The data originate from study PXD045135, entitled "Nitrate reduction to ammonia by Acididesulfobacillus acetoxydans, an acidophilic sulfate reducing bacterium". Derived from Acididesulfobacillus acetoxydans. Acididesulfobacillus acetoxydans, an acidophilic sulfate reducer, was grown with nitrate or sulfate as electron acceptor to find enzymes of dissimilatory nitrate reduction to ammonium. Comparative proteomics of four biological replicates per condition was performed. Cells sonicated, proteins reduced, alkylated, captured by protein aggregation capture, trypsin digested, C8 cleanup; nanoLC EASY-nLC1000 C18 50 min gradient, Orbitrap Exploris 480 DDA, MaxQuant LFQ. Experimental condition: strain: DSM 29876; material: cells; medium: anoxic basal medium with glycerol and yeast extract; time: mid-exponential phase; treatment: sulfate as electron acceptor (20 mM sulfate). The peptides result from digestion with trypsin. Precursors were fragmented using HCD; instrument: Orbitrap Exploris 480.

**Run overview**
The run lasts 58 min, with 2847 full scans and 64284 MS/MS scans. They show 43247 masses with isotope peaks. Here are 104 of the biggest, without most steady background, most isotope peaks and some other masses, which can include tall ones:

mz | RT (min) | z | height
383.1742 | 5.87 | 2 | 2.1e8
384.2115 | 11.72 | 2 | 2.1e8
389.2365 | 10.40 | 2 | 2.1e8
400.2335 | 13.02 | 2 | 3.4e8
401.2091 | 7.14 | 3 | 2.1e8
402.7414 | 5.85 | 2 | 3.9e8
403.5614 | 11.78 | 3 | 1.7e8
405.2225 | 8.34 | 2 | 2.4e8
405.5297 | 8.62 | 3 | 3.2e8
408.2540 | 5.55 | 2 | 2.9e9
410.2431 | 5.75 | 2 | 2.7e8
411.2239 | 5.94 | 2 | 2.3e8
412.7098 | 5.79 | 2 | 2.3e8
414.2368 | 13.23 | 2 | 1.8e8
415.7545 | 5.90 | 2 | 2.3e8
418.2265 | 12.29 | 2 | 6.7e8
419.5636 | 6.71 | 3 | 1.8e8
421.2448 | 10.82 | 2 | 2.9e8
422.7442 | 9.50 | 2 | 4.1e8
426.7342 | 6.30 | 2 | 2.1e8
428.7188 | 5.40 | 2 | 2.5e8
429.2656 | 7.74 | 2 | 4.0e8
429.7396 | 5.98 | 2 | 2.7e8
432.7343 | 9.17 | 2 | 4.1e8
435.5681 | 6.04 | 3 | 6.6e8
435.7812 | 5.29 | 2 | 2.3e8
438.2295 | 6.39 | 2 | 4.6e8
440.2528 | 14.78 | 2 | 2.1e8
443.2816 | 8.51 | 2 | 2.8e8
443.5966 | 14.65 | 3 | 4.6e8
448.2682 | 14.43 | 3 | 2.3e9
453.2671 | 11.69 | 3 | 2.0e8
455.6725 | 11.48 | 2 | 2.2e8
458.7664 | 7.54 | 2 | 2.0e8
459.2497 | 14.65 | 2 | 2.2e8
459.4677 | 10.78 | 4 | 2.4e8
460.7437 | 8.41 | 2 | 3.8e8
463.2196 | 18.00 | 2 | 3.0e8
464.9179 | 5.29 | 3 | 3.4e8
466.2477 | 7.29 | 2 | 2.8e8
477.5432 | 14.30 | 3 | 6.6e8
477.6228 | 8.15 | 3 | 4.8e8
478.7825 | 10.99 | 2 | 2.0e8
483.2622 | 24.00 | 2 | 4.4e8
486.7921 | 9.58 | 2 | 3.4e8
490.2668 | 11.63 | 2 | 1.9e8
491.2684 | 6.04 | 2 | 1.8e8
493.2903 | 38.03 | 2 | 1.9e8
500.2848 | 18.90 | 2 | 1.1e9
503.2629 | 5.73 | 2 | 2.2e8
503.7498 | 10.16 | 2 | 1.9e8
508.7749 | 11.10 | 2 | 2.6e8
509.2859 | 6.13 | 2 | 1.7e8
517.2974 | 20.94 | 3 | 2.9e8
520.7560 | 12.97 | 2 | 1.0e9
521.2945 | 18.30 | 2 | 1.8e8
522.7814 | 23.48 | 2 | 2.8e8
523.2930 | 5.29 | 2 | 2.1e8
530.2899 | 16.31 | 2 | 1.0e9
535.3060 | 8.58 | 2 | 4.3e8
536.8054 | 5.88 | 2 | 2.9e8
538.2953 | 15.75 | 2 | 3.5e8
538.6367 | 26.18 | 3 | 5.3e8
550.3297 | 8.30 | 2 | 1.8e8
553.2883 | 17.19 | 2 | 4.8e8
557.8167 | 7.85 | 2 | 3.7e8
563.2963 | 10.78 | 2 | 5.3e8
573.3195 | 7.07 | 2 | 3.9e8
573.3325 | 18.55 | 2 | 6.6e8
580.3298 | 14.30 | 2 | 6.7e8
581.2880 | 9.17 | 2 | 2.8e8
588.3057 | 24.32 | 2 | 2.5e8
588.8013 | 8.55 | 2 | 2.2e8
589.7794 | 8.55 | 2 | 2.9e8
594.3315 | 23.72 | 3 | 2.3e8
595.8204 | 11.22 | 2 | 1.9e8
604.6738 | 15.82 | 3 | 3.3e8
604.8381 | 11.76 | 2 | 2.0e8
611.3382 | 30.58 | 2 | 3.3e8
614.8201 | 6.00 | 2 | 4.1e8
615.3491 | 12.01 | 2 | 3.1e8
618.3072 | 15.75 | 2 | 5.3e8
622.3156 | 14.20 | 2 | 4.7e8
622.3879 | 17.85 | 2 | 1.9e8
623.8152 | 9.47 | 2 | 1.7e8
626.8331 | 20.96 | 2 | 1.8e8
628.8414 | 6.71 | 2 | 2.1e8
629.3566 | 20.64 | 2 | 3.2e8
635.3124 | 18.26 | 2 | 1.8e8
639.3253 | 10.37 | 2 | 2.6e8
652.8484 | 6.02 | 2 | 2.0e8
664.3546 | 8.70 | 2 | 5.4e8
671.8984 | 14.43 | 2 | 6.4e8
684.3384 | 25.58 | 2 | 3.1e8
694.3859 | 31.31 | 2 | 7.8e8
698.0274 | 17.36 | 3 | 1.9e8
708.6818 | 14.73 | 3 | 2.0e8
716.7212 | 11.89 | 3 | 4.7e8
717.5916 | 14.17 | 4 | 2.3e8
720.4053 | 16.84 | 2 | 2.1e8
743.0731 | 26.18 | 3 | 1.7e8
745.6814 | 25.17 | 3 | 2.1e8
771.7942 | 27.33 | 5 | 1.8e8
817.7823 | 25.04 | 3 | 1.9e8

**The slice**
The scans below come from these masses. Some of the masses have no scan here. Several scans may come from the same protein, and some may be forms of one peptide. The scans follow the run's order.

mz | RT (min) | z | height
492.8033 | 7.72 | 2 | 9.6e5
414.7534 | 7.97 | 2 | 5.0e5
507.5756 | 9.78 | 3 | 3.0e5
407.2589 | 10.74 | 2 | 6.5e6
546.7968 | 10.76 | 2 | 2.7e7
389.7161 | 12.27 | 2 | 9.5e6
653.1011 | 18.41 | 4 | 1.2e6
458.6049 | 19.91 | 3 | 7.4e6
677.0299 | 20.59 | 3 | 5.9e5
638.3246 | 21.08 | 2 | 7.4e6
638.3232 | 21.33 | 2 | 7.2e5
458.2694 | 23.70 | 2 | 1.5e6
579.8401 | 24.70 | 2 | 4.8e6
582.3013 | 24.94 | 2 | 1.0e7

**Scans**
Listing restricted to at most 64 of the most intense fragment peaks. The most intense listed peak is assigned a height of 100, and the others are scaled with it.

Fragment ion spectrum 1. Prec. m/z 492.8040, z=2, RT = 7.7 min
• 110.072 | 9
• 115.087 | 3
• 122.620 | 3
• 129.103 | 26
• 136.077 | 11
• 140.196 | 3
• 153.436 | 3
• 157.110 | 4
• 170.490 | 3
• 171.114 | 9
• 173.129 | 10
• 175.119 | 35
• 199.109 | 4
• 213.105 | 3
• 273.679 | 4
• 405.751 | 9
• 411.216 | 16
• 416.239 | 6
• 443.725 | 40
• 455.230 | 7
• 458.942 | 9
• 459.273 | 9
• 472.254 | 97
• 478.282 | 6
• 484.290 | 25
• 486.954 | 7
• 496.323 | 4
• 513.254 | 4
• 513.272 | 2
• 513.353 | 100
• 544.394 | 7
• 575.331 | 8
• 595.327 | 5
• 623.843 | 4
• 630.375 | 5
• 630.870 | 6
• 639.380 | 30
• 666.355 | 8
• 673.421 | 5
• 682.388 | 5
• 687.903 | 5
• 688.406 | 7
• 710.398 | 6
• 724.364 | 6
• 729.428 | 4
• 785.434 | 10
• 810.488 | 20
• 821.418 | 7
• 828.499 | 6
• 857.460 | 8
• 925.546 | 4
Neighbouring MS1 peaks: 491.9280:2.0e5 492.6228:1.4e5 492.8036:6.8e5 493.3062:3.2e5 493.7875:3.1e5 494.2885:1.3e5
ID: RVTDPLKR 0.99
From: 3-phosphoshikimate 1-carboxyvinyltransferase (aroA, A0A8S0W8S4)
Identified fragments: 157.11 = y1-H2O | 175.12 = y1 | 405.75 = b7^2 | 455.23 = b4-NH3 | 472.25 = b4 | 484.29 = precursor-NH3^2 | 496.32 = y4-NH3 | 513.35 = y4 | 682.39 = b6 | 729.43 = y6 | 810.49 = b7 | 828.50 = y7

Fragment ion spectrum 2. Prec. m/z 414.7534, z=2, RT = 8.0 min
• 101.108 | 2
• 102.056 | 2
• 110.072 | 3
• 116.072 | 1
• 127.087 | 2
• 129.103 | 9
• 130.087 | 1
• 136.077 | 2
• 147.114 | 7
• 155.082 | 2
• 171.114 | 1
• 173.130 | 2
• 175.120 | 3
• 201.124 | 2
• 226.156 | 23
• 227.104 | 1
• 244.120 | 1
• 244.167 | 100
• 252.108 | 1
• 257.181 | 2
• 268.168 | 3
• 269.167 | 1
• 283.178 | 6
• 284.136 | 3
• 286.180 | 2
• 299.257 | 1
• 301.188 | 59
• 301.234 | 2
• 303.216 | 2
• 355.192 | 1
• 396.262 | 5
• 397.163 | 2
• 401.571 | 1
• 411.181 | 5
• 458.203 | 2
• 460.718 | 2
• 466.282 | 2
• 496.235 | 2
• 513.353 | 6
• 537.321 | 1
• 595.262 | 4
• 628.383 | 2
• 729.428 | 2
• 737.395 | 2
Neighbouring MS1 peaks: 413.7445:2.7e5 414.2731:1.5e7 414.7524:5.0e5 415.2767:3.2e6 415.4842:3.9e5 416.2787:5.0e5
Against scan 1, this peptide measures about 156.10 Da lighter. Recurring here: scan 1's y1, y4 and y6.
ID: VTDPLKR 0.90
From: 3-phosphoshikimate 1-carboxyvinyltransferase (aroA, A0A8S0W8S4)
Identified fragments: 101.11 = immonium K | 173.13 = a2 | 175.12 = y1 | 201.12 = b2 | 257.18 = y4^2 | 303.22 = y2 | 513.35 = y4 | 628.38 = y5 | 729.43 = y6

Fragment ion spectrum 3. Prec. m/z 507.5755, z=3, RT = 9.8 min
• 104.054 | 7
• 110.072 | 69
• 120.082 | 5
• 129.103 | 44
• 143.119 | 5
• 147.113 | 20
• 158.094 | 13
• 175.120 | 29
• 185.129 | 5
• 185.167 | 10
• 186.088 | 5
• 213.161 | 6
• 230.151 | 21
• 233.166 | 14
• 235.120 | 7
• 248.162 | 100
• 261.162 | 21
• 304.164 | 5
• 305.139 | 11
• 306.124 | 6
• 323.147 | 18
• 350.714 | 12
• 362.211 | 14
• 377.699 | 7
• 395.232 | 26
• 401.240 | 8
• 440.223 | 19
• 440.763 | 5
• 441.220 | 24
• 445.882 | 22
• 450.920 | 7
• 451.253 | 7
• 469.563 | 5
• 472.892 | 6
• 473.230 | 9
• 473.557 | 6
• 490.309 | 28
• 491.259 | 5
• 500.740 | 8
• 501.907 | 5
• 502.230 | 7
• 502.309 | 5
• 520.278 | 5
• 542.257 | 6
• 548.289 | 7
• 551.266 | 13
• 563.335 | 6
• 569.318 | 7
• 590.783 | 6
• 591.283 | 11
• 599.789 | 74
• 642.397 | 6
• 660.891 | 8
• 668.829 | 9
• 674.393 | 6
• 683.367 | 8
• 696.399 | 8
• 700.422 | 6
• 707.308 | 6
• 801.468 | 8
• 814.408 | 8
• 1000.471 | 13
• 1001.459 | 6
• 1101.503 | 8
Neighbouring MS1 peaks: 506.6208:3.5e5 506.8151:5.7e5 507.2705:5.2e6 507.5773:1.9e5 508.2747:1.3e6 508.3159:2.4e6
ID: NAHPTGEMNKHER 0.99
From: succinate dehydrogenase (DEACI_2531, A0A8S0WZ93)
Identified fragments: 104.05 = immonium M | 110.07 = immonium H | 158.09 = a2 | 175.12 = y1 | 186.09 = b2 | 235.12 = internal HP | 304.16 = y2 | 305.14 = b3-H2O | 306.12 = b3-NH3 | 323.15 = b3 | 441.22 = y3 | 445.88 = y11^3 | 469.56 = y12^3 | 500.74 = y8^2 | 501.91 = precursor-NH3^3 | 542.26 = y9-H2O^2 | 551.27 = y9^2 | 569.32 = y4 | 590.78 = y10-H2O^2 | 591.28 = y10-NH3^2 | 599.79 = y10^2 | 683.37 = y5 | 707.31 = b7 | 814.41 = y6 | 1000.47 = y8 | 1101.50 = y9

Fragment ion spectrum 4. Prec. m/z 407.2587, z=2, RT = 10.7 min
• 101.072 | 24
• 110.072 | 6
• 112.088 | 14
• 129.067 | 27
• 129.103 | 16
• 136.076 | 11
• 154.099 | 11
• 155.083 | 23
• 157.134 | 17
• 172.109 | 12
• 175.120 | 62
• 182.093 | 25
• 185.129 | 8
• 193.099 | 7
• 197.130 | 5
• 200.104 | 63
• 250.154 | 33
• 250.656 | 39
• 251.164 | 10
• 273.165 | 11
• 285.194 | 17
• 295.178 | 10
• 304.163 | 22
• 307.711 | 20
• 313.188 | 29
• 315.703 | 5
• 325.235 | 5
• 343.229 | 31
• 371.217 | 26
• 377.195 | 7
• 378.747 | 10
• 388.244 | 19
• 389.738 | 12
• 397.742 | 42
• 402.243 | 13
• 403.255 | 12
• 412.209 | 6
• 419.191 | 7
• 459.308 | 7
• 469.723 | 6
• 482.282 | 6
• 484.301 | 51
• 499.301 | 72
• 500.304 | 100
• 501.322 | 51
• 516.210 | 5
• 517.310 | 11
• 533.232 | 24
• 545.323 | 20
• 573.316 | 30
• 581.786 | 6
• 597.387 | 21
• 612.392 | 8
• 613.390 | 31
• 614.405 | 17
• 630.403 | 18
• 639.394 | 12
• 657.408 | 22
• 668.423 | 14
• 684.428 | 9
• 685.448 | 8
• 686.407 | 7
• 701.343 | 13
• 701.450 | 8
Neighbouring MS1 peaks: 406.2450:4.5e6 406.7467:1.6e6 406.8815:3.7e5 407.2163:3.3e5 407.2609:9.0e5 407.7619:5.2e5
ID: GAAIIGRR 0.99
From: 3-phosphoshikimate 1-carboxyvinyltransferase (aroA, A0A8S0W8S4)
Identified fragments: 101.07 = a2 | 112.09 = immonium R-NH3 | 129.07 = b2 | 157.13 = internal AI-CO | 172.11 = a3 | 175.12 = y1 | 182.09 = b3-H2O | 185.13 = internal AI | 200.10 = b3 | 251.16 = y4^2 | 285.19 = a4 | 295.18 = b4-H2O | 307.71 = y5^2 | 313.19 = b4 | 343.23 = y6^2 | 371.22 = y3-NH3 | 378.75 = y7^2 | 388.24 = y3 | 484.30 = y4-NH3 | 501.32 = y4 | 597.39 = y5-NH3 | 639.39 = b7 | 668.42 = y6-NH3 | 685.45 = y6

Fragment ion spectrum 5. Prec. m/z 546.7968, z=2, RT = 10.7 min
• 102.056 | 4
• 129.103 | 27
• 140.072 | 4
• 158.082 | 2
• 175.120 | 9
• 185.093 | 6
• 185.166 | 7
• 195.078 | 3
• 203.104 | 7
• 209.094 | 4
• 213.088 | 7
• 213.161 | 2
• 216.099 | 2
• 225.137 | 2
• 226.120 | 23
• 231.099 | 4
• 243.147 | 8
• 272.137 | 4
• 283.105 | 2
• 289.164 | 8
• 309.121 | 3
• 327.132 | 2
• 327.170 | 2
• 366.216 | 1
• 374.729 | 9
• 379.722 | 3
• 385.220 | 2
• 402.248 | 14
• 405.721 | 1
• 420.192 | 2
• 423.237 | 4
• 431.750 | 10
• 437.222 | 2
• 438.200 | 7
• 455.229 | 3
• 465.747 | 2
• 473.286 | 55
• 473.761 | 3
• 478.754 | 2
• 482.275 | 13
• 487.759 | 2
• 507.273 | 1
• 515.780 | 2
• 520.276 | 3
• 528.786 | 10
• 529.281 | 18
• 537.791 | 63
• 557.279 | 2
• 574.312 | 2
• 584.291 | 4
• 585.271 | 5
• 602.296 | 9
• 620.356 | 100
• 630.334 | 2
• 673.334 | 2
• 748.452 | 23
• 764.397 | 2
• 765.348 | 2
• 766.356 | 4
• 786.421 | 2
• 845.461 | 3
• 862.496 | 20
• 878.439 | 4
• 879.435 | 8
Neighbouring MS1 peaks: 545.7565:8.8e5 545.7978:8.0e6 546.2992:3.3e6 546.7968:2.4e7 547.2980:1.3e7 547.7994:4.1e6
ID: ETNKFALNR 0.99
From: succinate dehydrogenase (DEACI_2531, A0A8S0WZ93)
Identified fragments: 102.06 = a1 | 175.12 = y1 | 203.10 = a2 | 213.09 = b2-H2O | 216.10 = internal TN | 231.10 = b2 | 243.15 = internal NK | 272.14 = y2-NH3 | 289.16 = y2 | 327.13 = b3-H2O | 366.22 = y6-NH3^2 | 374.73 = y6^2 | 385.22 = y3-NH3 | 402.25 = y3 | 423.24 = y7-NH3^2 | 431.75 = y7^2 | 455.23 = b4-H2O | 473.29 = y4 | 473.76 = y8-NH3^2 | 482.28 = y8^2 | 537.79 = precursor-H2O^2 | 602.30 = b5-H2O | 620.36 = y5 | 673.33 = b6-H2O | 748.45 = y6 | 786.42 = b7-H2O | 845.46 = y7-NH3 | 862.50 = y7

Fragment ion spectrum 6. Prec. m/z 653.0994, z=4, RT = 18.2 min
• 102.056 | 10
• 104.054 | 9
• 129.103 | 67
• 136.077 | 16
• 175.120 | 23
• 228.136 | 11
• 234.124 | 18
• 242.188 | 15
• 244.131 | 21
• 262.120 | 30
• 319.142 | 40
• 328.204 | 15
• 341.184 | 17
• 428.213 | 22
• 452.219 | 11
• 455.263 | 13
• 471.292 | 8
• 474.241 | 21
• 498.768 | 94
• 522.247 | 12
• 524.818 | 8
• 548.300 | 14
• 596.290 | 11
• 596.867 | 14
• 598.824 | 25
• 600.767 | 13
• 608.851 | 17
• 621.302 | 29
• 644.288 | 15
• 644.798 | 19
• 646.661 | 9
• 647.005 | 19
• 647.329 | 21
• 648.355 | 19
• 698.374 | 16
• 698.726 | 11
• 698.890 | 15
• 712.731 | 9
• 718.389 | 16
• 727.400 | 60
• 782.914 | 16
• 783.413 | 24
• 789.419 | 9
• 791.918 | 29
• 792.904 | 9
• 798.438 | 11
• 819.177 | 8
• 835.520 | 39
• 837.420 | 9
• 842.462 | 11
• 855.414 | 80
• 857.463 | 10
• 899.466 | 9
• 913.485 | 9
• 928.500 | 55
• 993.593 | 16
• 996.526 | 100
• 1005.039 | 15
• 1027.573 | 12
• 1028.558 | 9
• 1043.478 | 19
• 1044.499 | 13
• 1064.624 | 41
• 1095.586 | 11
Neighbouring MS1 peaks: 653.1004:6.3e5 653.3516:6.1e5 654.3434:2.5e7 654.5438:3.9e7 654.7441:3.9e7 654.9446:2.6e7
ID: SGVMVKPASAVEGTVTVPGDKSISHR 0.99
From: 3-phosphoshikimate 1-carboxyvinyltransferase (aroA, A0A8S0W8S4)
Identified fragments: 102.06 = immonium E | 104.05 = immonium M | 175.12 = y1 | 244.13 = b3 | 474.24 = b5 | 498.77 = y9^2 | 548.30 = y10^2 | 598.82 = y11^2 | 648.36 = y12^2 | 698.37 = b15-H2O^2 | 698.89 = y13^2 | 712.73 = y21^3 | 718.39 = y14-H2O^2 | 727.40 = y14^2 | 782.91 = y15-H2O^2 | 783.41 = y15-NH3^2 | 789.42 = y23^3 | 791.92 = y15^2 | 798.44 = b17-H2O^2 | 842.46 = y7 | 857.46 = b9 | 899.47 = y8 | 928.50 = b10 | 996.53 = y9 | 1027.57 = b11 | 1095.59 = y10
Probably co-isolated: NFGMPHPEGYR (2+, m/z 652.80): 262.12 = b2 | 319.14 = b3 | 621.30 = y5 | 855.41 = y7 | 1043.48 = y9

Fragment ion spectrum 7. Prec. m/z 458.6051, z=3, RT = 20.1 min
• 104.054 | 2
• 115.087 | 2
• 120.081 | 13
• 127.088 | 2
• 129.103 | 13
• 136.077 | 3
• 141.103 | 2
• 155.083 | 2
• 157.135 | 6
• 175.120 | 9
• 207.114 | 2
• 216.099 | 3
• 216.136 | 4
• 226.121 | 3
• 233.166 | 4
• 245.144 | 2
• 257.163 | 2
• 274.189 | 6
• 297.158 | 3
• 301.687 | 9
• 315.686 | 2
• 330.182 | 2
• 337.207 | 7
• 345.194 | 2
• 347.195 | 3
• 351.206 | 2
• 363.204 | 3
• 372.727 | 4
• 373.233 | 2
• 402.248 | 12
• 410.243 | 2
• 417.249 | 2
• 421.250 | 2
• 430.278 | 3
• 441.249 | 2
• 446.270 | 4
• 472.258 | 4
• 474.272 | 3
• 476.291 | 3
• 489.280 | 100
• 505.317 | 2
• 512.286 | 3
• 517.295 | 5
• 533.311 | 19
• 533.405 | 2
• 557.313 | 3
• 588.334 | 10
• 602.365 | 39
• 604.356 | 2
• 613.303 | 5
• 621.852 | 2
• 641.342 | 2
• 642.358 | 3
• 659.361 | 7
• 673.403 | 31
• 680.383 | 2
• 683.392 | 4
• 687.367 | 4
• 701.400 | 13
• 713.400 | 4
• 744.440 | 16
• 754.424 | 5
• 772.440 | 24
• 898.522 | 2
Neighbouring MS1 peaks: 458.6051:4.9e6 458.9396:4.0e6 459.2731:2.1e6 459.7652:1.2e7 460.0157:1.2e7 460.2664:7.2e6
ID: SKFIGPAAISQVR 0.98
From: succinate dehydrogenase (DEACI_2531, A0A8S0WZ93)
Identified fragments: 120.08 = immonium F | 127.09 = internal GP-CO | 155.08 = internal GP | 175.12 = y1 | 216.10 = internal SQ | 216.14 = b2 | 226.12 = internal GPA | 245.14 = y4^2 | 257.16 = y2-NH3 | 274.19 = y2 | 297.16 = internal GPAA | 301.69 = y5^2 | 315.69 = b6^2 | 337.21 = y6^2 | 345.19 = b3-H2O | 351.21 = b7^2 | 363.20 = b3 | 372.73 = y7^2 | 402.25 = y3 | 421.25 = y8^2 | 441.25 = y9-NH3^2 | 472.26 = y4-NH3 | 476.29 = b4 | 489.28 = y4 | 505.32 = a5 | 533.31 = b5 | 602.37 = y5 | 673.40 = y6 | 683.39 = b7-H2O | 701.40 = b7 | 744.44 = y7 | 754.42 = b8-H2O | 772.44 = b8 | 898.52 = y9

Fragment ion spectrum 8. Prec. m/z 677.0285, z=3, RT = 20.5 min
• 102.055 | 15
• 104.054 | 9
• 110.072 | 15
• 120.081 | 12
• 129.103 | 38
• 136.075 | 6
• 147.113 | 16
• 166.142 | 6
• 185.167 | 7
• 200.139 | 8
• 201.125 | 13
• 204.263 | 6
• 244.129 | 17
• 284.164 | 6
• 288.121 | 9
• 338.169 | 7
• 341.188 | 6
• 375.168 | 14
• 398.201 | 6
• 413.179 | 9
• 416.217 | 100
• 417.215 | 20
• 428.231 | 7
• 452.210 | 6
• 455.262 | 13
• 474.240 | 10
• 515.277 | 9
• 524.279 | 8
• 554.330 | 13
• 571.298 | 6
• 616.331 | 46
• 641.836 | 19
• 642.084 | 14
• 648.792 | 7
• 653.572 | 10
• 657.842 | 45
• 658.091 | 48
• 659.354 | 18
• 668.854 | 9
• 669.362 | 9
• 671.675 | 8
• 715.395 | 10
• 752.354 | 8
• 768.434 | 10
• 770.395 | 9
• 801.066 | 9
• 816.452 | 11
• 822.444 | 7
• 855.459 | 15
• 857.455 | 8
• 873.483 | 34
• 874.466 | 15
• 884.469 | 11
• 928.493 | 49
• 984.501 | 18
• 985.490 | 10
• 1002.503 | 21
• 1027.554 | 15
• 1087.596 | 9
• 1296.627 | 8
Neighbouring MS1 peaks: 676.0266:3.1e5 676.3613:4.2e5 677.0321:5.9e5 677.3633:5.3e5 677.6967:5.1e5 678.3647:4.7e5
Compared with scan 6, this peptide measures about 580.30 Da lighter. Shared peaks include that scan's b3, b5, b9, b10 and b11. Moved by the same mass: scan 6's y9 to 416.22 (y4 here), y10 to 515.28 (y5 here).
ID: SGVMVKPASAVEGTVTVPGDK 0.99
From: 3-phosphoshikimate 1-carboxyvinyltransferase (aroA, A0A8S0W8S4)
Identified fragments: 102.06 = immonium E | 104.05 = immonium M | 129.10 = y1-H2O | 147.11 = y1 | 201.13 = internal TV | 244.13 = b3 | 288.12 = internal EGT | 341.19 = b7-H2O^2 | 375.17 = b4 | 398.20 = y4-H2O | 416.22 = y4 | 428.23 = y9-H2O^2 | 474.24 = b5 | 515.28 = y5 | 616.33 = y6 | 657.84 = b14^2 | 715.40 = y7 | 816.45 = y8 | 855.46 = y9-H2O | 857.46 = b9 | 873.48 = y9 | 884.47 = b19^2 | 928.49 = b10 | 984.50 = y10-H2O | 985.49 = y10-NH3 | 1002.50 = y10 | 1027.55 = b11

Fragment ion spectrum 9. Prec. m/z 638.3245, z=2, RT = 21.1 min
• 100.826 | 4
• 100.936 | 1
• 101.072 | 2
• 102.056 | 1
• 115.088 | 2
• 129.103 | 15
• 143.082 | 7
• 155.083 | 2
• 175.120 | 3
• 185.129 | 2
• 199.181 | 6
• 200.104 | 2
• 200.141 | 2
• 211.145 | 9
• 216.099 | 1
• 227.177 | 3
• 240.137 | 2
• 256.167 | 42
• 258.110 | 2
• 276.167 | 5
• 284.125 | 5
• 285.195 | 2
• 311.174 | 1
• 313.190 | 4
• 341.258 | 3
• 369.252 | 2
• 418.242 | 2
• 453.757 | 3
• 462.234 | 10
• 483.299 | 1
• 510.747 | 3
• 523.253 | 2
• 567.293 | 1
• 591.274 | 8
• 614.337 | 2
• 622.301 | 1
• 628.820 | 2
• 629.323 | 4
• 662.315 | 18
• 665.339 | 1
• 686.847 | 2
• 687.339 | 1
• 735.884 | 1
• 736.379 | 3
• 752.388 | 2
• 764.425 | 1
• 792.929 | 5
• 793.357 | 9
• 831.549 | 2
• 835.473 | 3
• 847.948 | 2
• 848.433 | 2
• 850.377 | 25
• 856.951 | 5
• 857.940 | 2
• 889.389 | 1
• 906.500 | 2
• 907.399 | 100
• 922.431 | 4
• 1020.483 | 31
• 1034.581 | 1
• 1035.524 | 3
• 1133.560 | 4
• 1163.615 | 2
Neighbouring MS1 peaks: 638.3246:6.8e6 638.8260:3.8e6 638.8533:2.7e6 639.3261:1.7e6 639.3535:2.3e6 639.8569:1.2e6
ID: AALLGGMAEGETR 0.99
From: 3-phosphoshikimate 1-carboxyvinyltransferase (aroA, A0A8S0W8S4)
Identified fragments: 102.06 = immonium E | 115.09 = a2 | 143.08 = b2 | 175.12 = y1 | 185.13 = internal AL | 199.18 = internal LL-CO | 227.18 = internal LL | 256.17 = b3 | 258.11 = internal AEG | 276.17 = y2 | 341.26 = a4 | 369.25 = b4 | 462.23 = y4 | 483.30 = b6 | 510.75 = y10^2 | 567.29 = y11^2 | 591.27 = y5 | 614.34 = b7 | 629.32 = precursor-H2O^2 | 662.32 = y6 | 793.36 = y7 | 850.38 = y8 | 889.39 = y9-H2O | 907.40 = y9 | 1020.48 = y10 | 1133.56 = y11

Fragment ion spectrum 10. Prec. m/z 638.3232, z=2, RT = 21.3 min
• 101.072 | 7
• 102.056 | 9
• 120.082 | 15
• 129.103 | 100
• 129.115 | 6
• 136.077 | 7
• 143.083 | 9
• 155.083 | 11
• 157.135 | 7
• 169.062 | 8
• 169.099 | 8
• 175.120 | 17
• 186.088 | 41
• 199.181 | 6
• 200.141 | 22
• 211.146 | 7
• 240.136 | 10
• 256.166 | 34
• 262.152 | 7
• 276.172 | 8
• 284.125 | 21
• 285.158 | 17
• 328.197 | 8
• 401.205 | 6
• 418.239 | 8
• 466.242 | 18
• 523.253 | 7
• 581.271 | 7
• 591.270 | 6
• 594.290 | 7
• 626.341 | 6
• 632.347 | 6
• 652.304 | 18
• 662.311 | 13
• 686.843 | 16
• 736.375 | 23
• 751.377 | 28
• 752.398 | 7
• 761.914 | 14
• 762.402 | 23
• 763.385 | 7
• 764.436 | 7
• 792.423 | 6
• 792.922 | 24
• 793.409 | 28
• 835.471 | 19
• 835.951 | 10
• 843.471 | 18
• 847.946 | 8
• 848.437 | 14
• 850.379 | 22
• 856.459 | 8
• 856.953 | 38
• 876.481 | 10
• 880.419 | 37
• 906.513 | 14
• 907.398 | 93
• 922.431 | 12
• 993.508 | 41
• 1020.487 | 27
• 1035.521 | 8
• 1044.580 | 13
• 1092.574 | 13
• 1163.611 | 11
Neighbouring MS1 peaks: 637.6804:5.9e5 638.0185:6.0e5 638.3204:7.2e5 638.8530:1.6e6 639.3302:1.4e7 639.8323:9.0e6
The same precursor as scan 9 and at about the same time. Recurring here: scan 9's b3, y1, y2, y5, y6, y8, y9 and y10.
ID: AALLGGMAEGETR 0.99
From: 3-phosphoshikimate 1-carboxyvinyltransferase (aroA, A0A8S0W8S4)
Identified fragments: 102.06 = immonium E | 129.12 = immonium R | 143.08 = b2 | 175.12 = y1 | 256.17 = b3 | 276.17 = y2 | 591.27 = y5 | 594.29 = y12-NH3^2 | 662.31 = y6 | 850.38 = y8 | 907.40 = y9 | 1020.49 = y10

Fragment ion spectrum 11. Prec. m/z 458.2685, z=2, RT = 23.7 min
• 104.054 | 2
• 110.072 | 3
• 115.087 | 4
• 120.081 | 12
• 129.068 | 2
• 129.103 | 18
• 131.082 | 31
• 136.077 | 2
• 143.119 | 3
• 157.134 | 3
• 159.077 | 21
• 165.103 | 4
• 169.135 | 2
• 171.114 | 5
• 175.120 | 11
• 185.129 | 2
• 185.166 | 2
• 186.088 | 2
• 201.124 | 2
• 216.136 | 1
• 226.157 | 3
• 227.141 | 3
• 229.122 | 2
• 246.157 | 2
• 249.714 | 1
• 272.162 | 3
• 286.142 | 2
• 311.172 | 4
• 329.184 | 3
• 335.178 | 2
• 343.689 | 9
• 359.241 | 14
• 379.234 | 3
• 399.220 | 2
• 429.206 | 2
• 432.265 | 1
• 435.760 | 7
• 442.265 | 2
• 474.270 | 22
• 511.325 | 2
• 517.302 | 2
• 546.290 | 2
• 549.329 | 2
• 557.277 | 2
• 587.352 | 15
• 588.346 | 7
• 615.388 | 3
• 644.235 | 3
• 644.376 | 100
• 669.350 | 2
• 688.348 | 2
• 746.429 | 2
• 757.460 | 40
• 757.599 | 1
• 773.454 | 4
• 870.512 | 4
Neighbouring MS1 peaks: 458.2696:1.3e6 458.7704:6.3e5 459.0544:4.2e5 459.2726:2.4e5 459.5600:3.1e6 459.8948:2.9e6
ID: SALGLDLAR 0.99
From: tRNA dimethylallyltransferase (miaA, A0A8S0XXT5)
Identified fragments: 131.08 = a2 | 143.12 = internal LG-CO | 157.13 = internal AL-CO | 159.08 = b2 | 171.11 = internal LG | 175.12 = y1 | 185.13 = internal AL | 229.12 = y4-NH3^2 | 246.16 = y2 | 272.16 = b3 | 286.14 = internal GLD | 311.17 = b4-H2O | 329.18 = b4 | 359.24 = y3 | 379.23 = y7^2 | 442.27 = b5 | 474.27 = y4 | 587.35 = y5 | 644.38 = y6 | 757.46 = y7

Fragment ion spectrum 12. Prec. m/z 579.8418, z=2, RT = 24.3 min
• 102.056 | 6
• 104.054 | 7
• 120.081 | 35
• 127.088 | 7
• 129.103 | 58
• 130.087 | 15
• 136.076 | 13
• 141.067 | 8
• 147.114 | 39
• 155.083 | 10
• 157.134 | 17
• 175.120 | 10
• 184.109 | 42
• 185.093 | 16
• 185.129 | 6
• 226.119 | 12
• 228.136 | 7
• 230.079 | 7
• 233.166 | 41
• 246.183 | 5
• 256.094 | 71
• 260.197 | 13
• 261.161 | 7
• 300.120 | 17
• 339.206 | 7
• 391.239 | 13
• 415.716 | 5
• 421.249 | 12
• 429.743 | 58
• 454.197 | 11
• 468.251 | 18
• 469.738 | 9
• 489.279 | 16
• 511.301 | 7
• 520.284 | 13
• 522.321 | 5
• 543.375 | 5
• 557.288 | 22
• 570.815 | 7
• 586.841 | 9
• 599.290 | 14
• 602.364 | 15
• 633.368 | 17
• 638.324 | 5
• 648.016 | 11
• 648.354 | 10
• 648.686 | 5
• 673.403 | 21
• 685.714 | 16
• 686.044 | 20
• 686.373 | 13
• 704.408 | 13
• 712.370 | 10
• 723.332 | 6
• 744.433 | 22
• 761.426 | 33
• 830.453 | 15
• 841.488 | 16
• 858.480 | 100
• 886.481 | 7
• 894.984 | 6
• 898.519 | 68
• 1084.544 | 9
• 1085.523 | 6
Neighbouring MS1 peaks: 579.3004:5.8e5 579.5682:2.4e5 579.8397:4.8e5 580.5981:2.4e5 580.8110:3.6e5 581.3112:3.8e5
Relative to scan 7, the neutral mass is about 215.12 Da lighter. The peaks in common include scan 7's y1, y4, y5, y6, y7, y8^2 and y9. Shifted by that mass: scan 7's b4 to 261.16 (b2 here).
ID: FIGPAAISQVR 0.99
From: succinate dehydrogenase (DEACI_2531, A0A8S0WZ93)
Identified fragments: 120.08 = immonium F | 175.12 = y1 | 226.12 = internal GPA | 233.17 = a2 | 261.16 = b2 | 339.21 = internal IGPA | 421.25 = y8^2 | 489.28 = y4 | 602.36 = y5 | 673.40 = y6 | 744.43 = y7 | 841.49 = y8 | 898.52 = y9

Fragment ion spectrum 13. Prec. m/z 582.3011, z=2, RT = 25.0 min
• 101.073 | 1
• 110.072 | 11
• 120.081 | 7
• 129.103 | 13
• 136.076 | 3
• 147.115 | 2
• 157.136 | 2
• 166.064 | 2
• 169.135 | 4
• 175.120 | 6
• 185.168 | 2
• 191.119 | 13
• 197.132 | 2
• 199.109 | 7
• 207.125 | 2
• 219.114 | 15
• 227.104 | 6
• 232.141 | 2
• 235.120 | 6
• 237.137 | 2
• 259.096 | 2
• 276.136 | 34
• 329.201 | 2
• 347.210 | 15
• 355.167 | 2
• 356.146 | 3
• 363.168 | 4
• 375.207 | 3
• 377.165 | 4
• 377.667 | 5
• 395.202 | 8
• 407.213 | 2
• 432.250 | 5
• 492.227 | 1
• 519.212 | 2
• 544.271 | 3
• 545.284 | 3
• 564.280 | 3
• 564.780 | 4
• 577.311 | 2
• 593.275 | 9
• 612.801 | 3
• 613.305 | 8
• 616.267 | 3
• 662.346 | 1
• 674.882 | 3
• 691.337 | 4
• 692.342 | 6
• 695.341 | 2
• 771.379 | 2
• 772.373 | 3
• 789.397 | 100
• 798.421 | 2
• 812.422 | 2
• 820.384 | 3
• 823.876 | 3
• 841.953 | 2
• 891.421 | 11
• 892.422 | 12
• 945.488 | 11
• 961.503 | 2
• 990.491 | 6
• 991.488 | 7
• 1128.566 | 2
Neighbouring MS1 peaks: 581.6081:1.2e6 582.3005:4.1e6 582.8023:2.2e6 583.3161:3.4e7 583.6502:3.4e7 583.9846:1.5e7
ID: AFGVPVTMEGR 0.99
From: 3-phosphoshikimate 1-carboxyvinyltransferase (aroA, A0A8S0W8S4)
Identified fragments: 120.08 = immonium F | 169.14 = internal VP-CO | 175.12 = y1 | 191.12 = a2 | 197.13 = internal VP | 219.11 = b2 | 232.14 = y2 | 276.14 = b3 | 347.21 = a4 | 375.21 = b4 | 395.20 = y7^2 | 492.23 = y4 | 593.28 = y5 | 692.34 = y6 | 771.38 = y7-H2O | 772.37 = y7-NH3 | 789.40 = y7 | 945.49 = y9

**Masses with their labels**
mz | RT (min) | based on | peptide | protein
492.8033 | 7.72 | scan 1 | RVTDPLKR | aroA
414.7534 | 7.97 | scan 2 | VTDPLKR | aroA
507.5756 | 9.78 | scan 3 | NAHPTGEMNKHER | succinate dehydrogenase (A0A8S0WZ93)
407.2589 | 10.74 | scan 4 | GAAIIGRR | aroA
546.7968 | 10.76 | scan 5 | ETNKFALNR | succinate dehydrogenase (A0A8S0WZ93)
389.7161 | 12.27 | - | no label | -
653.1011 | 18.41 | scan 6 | SGVMVKPASAVEGTVTVPGDKSISHR | aroA
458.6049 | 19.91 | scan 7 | SKFIGPAAISQVR | succinate dehydrogenase (A0A8S0WZ93)
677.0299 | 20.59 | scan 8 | SGVMVKPASAVEGTVTVPGDK | aroA
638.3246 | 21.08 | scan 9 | AALLGGMAEGETR | aroA
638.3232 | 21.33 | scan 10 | AALLGGMAEGETR | aroA
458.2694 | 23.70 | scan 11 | SALGLDLAR | miaA
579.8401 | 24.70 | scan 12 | FIGPAAISQVR | succinate dehydrogenase (A0A8S0WZ93)
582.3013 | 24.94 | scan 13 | AFGVPVTMEGR | aroA

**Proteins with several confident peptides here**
- Scans 1, 2, 4, 6, 8, 9, 10 and 13: 7 peptides of 3-phosphoshikimate 1-carboxyvinyltransferase (aroA, A0A8S0W8S4). These scans cover residues 2-40, 126-133, 135-142 and 203-213 of its 429 residues.
- Scans 3, 5, 7 and 12: 4 peptides of succinate dehydrogenase (DEACI_2531, A0A8S0WZ93). These scans cover residues 172-184, 187-199 and 238-246 of its 250 residues.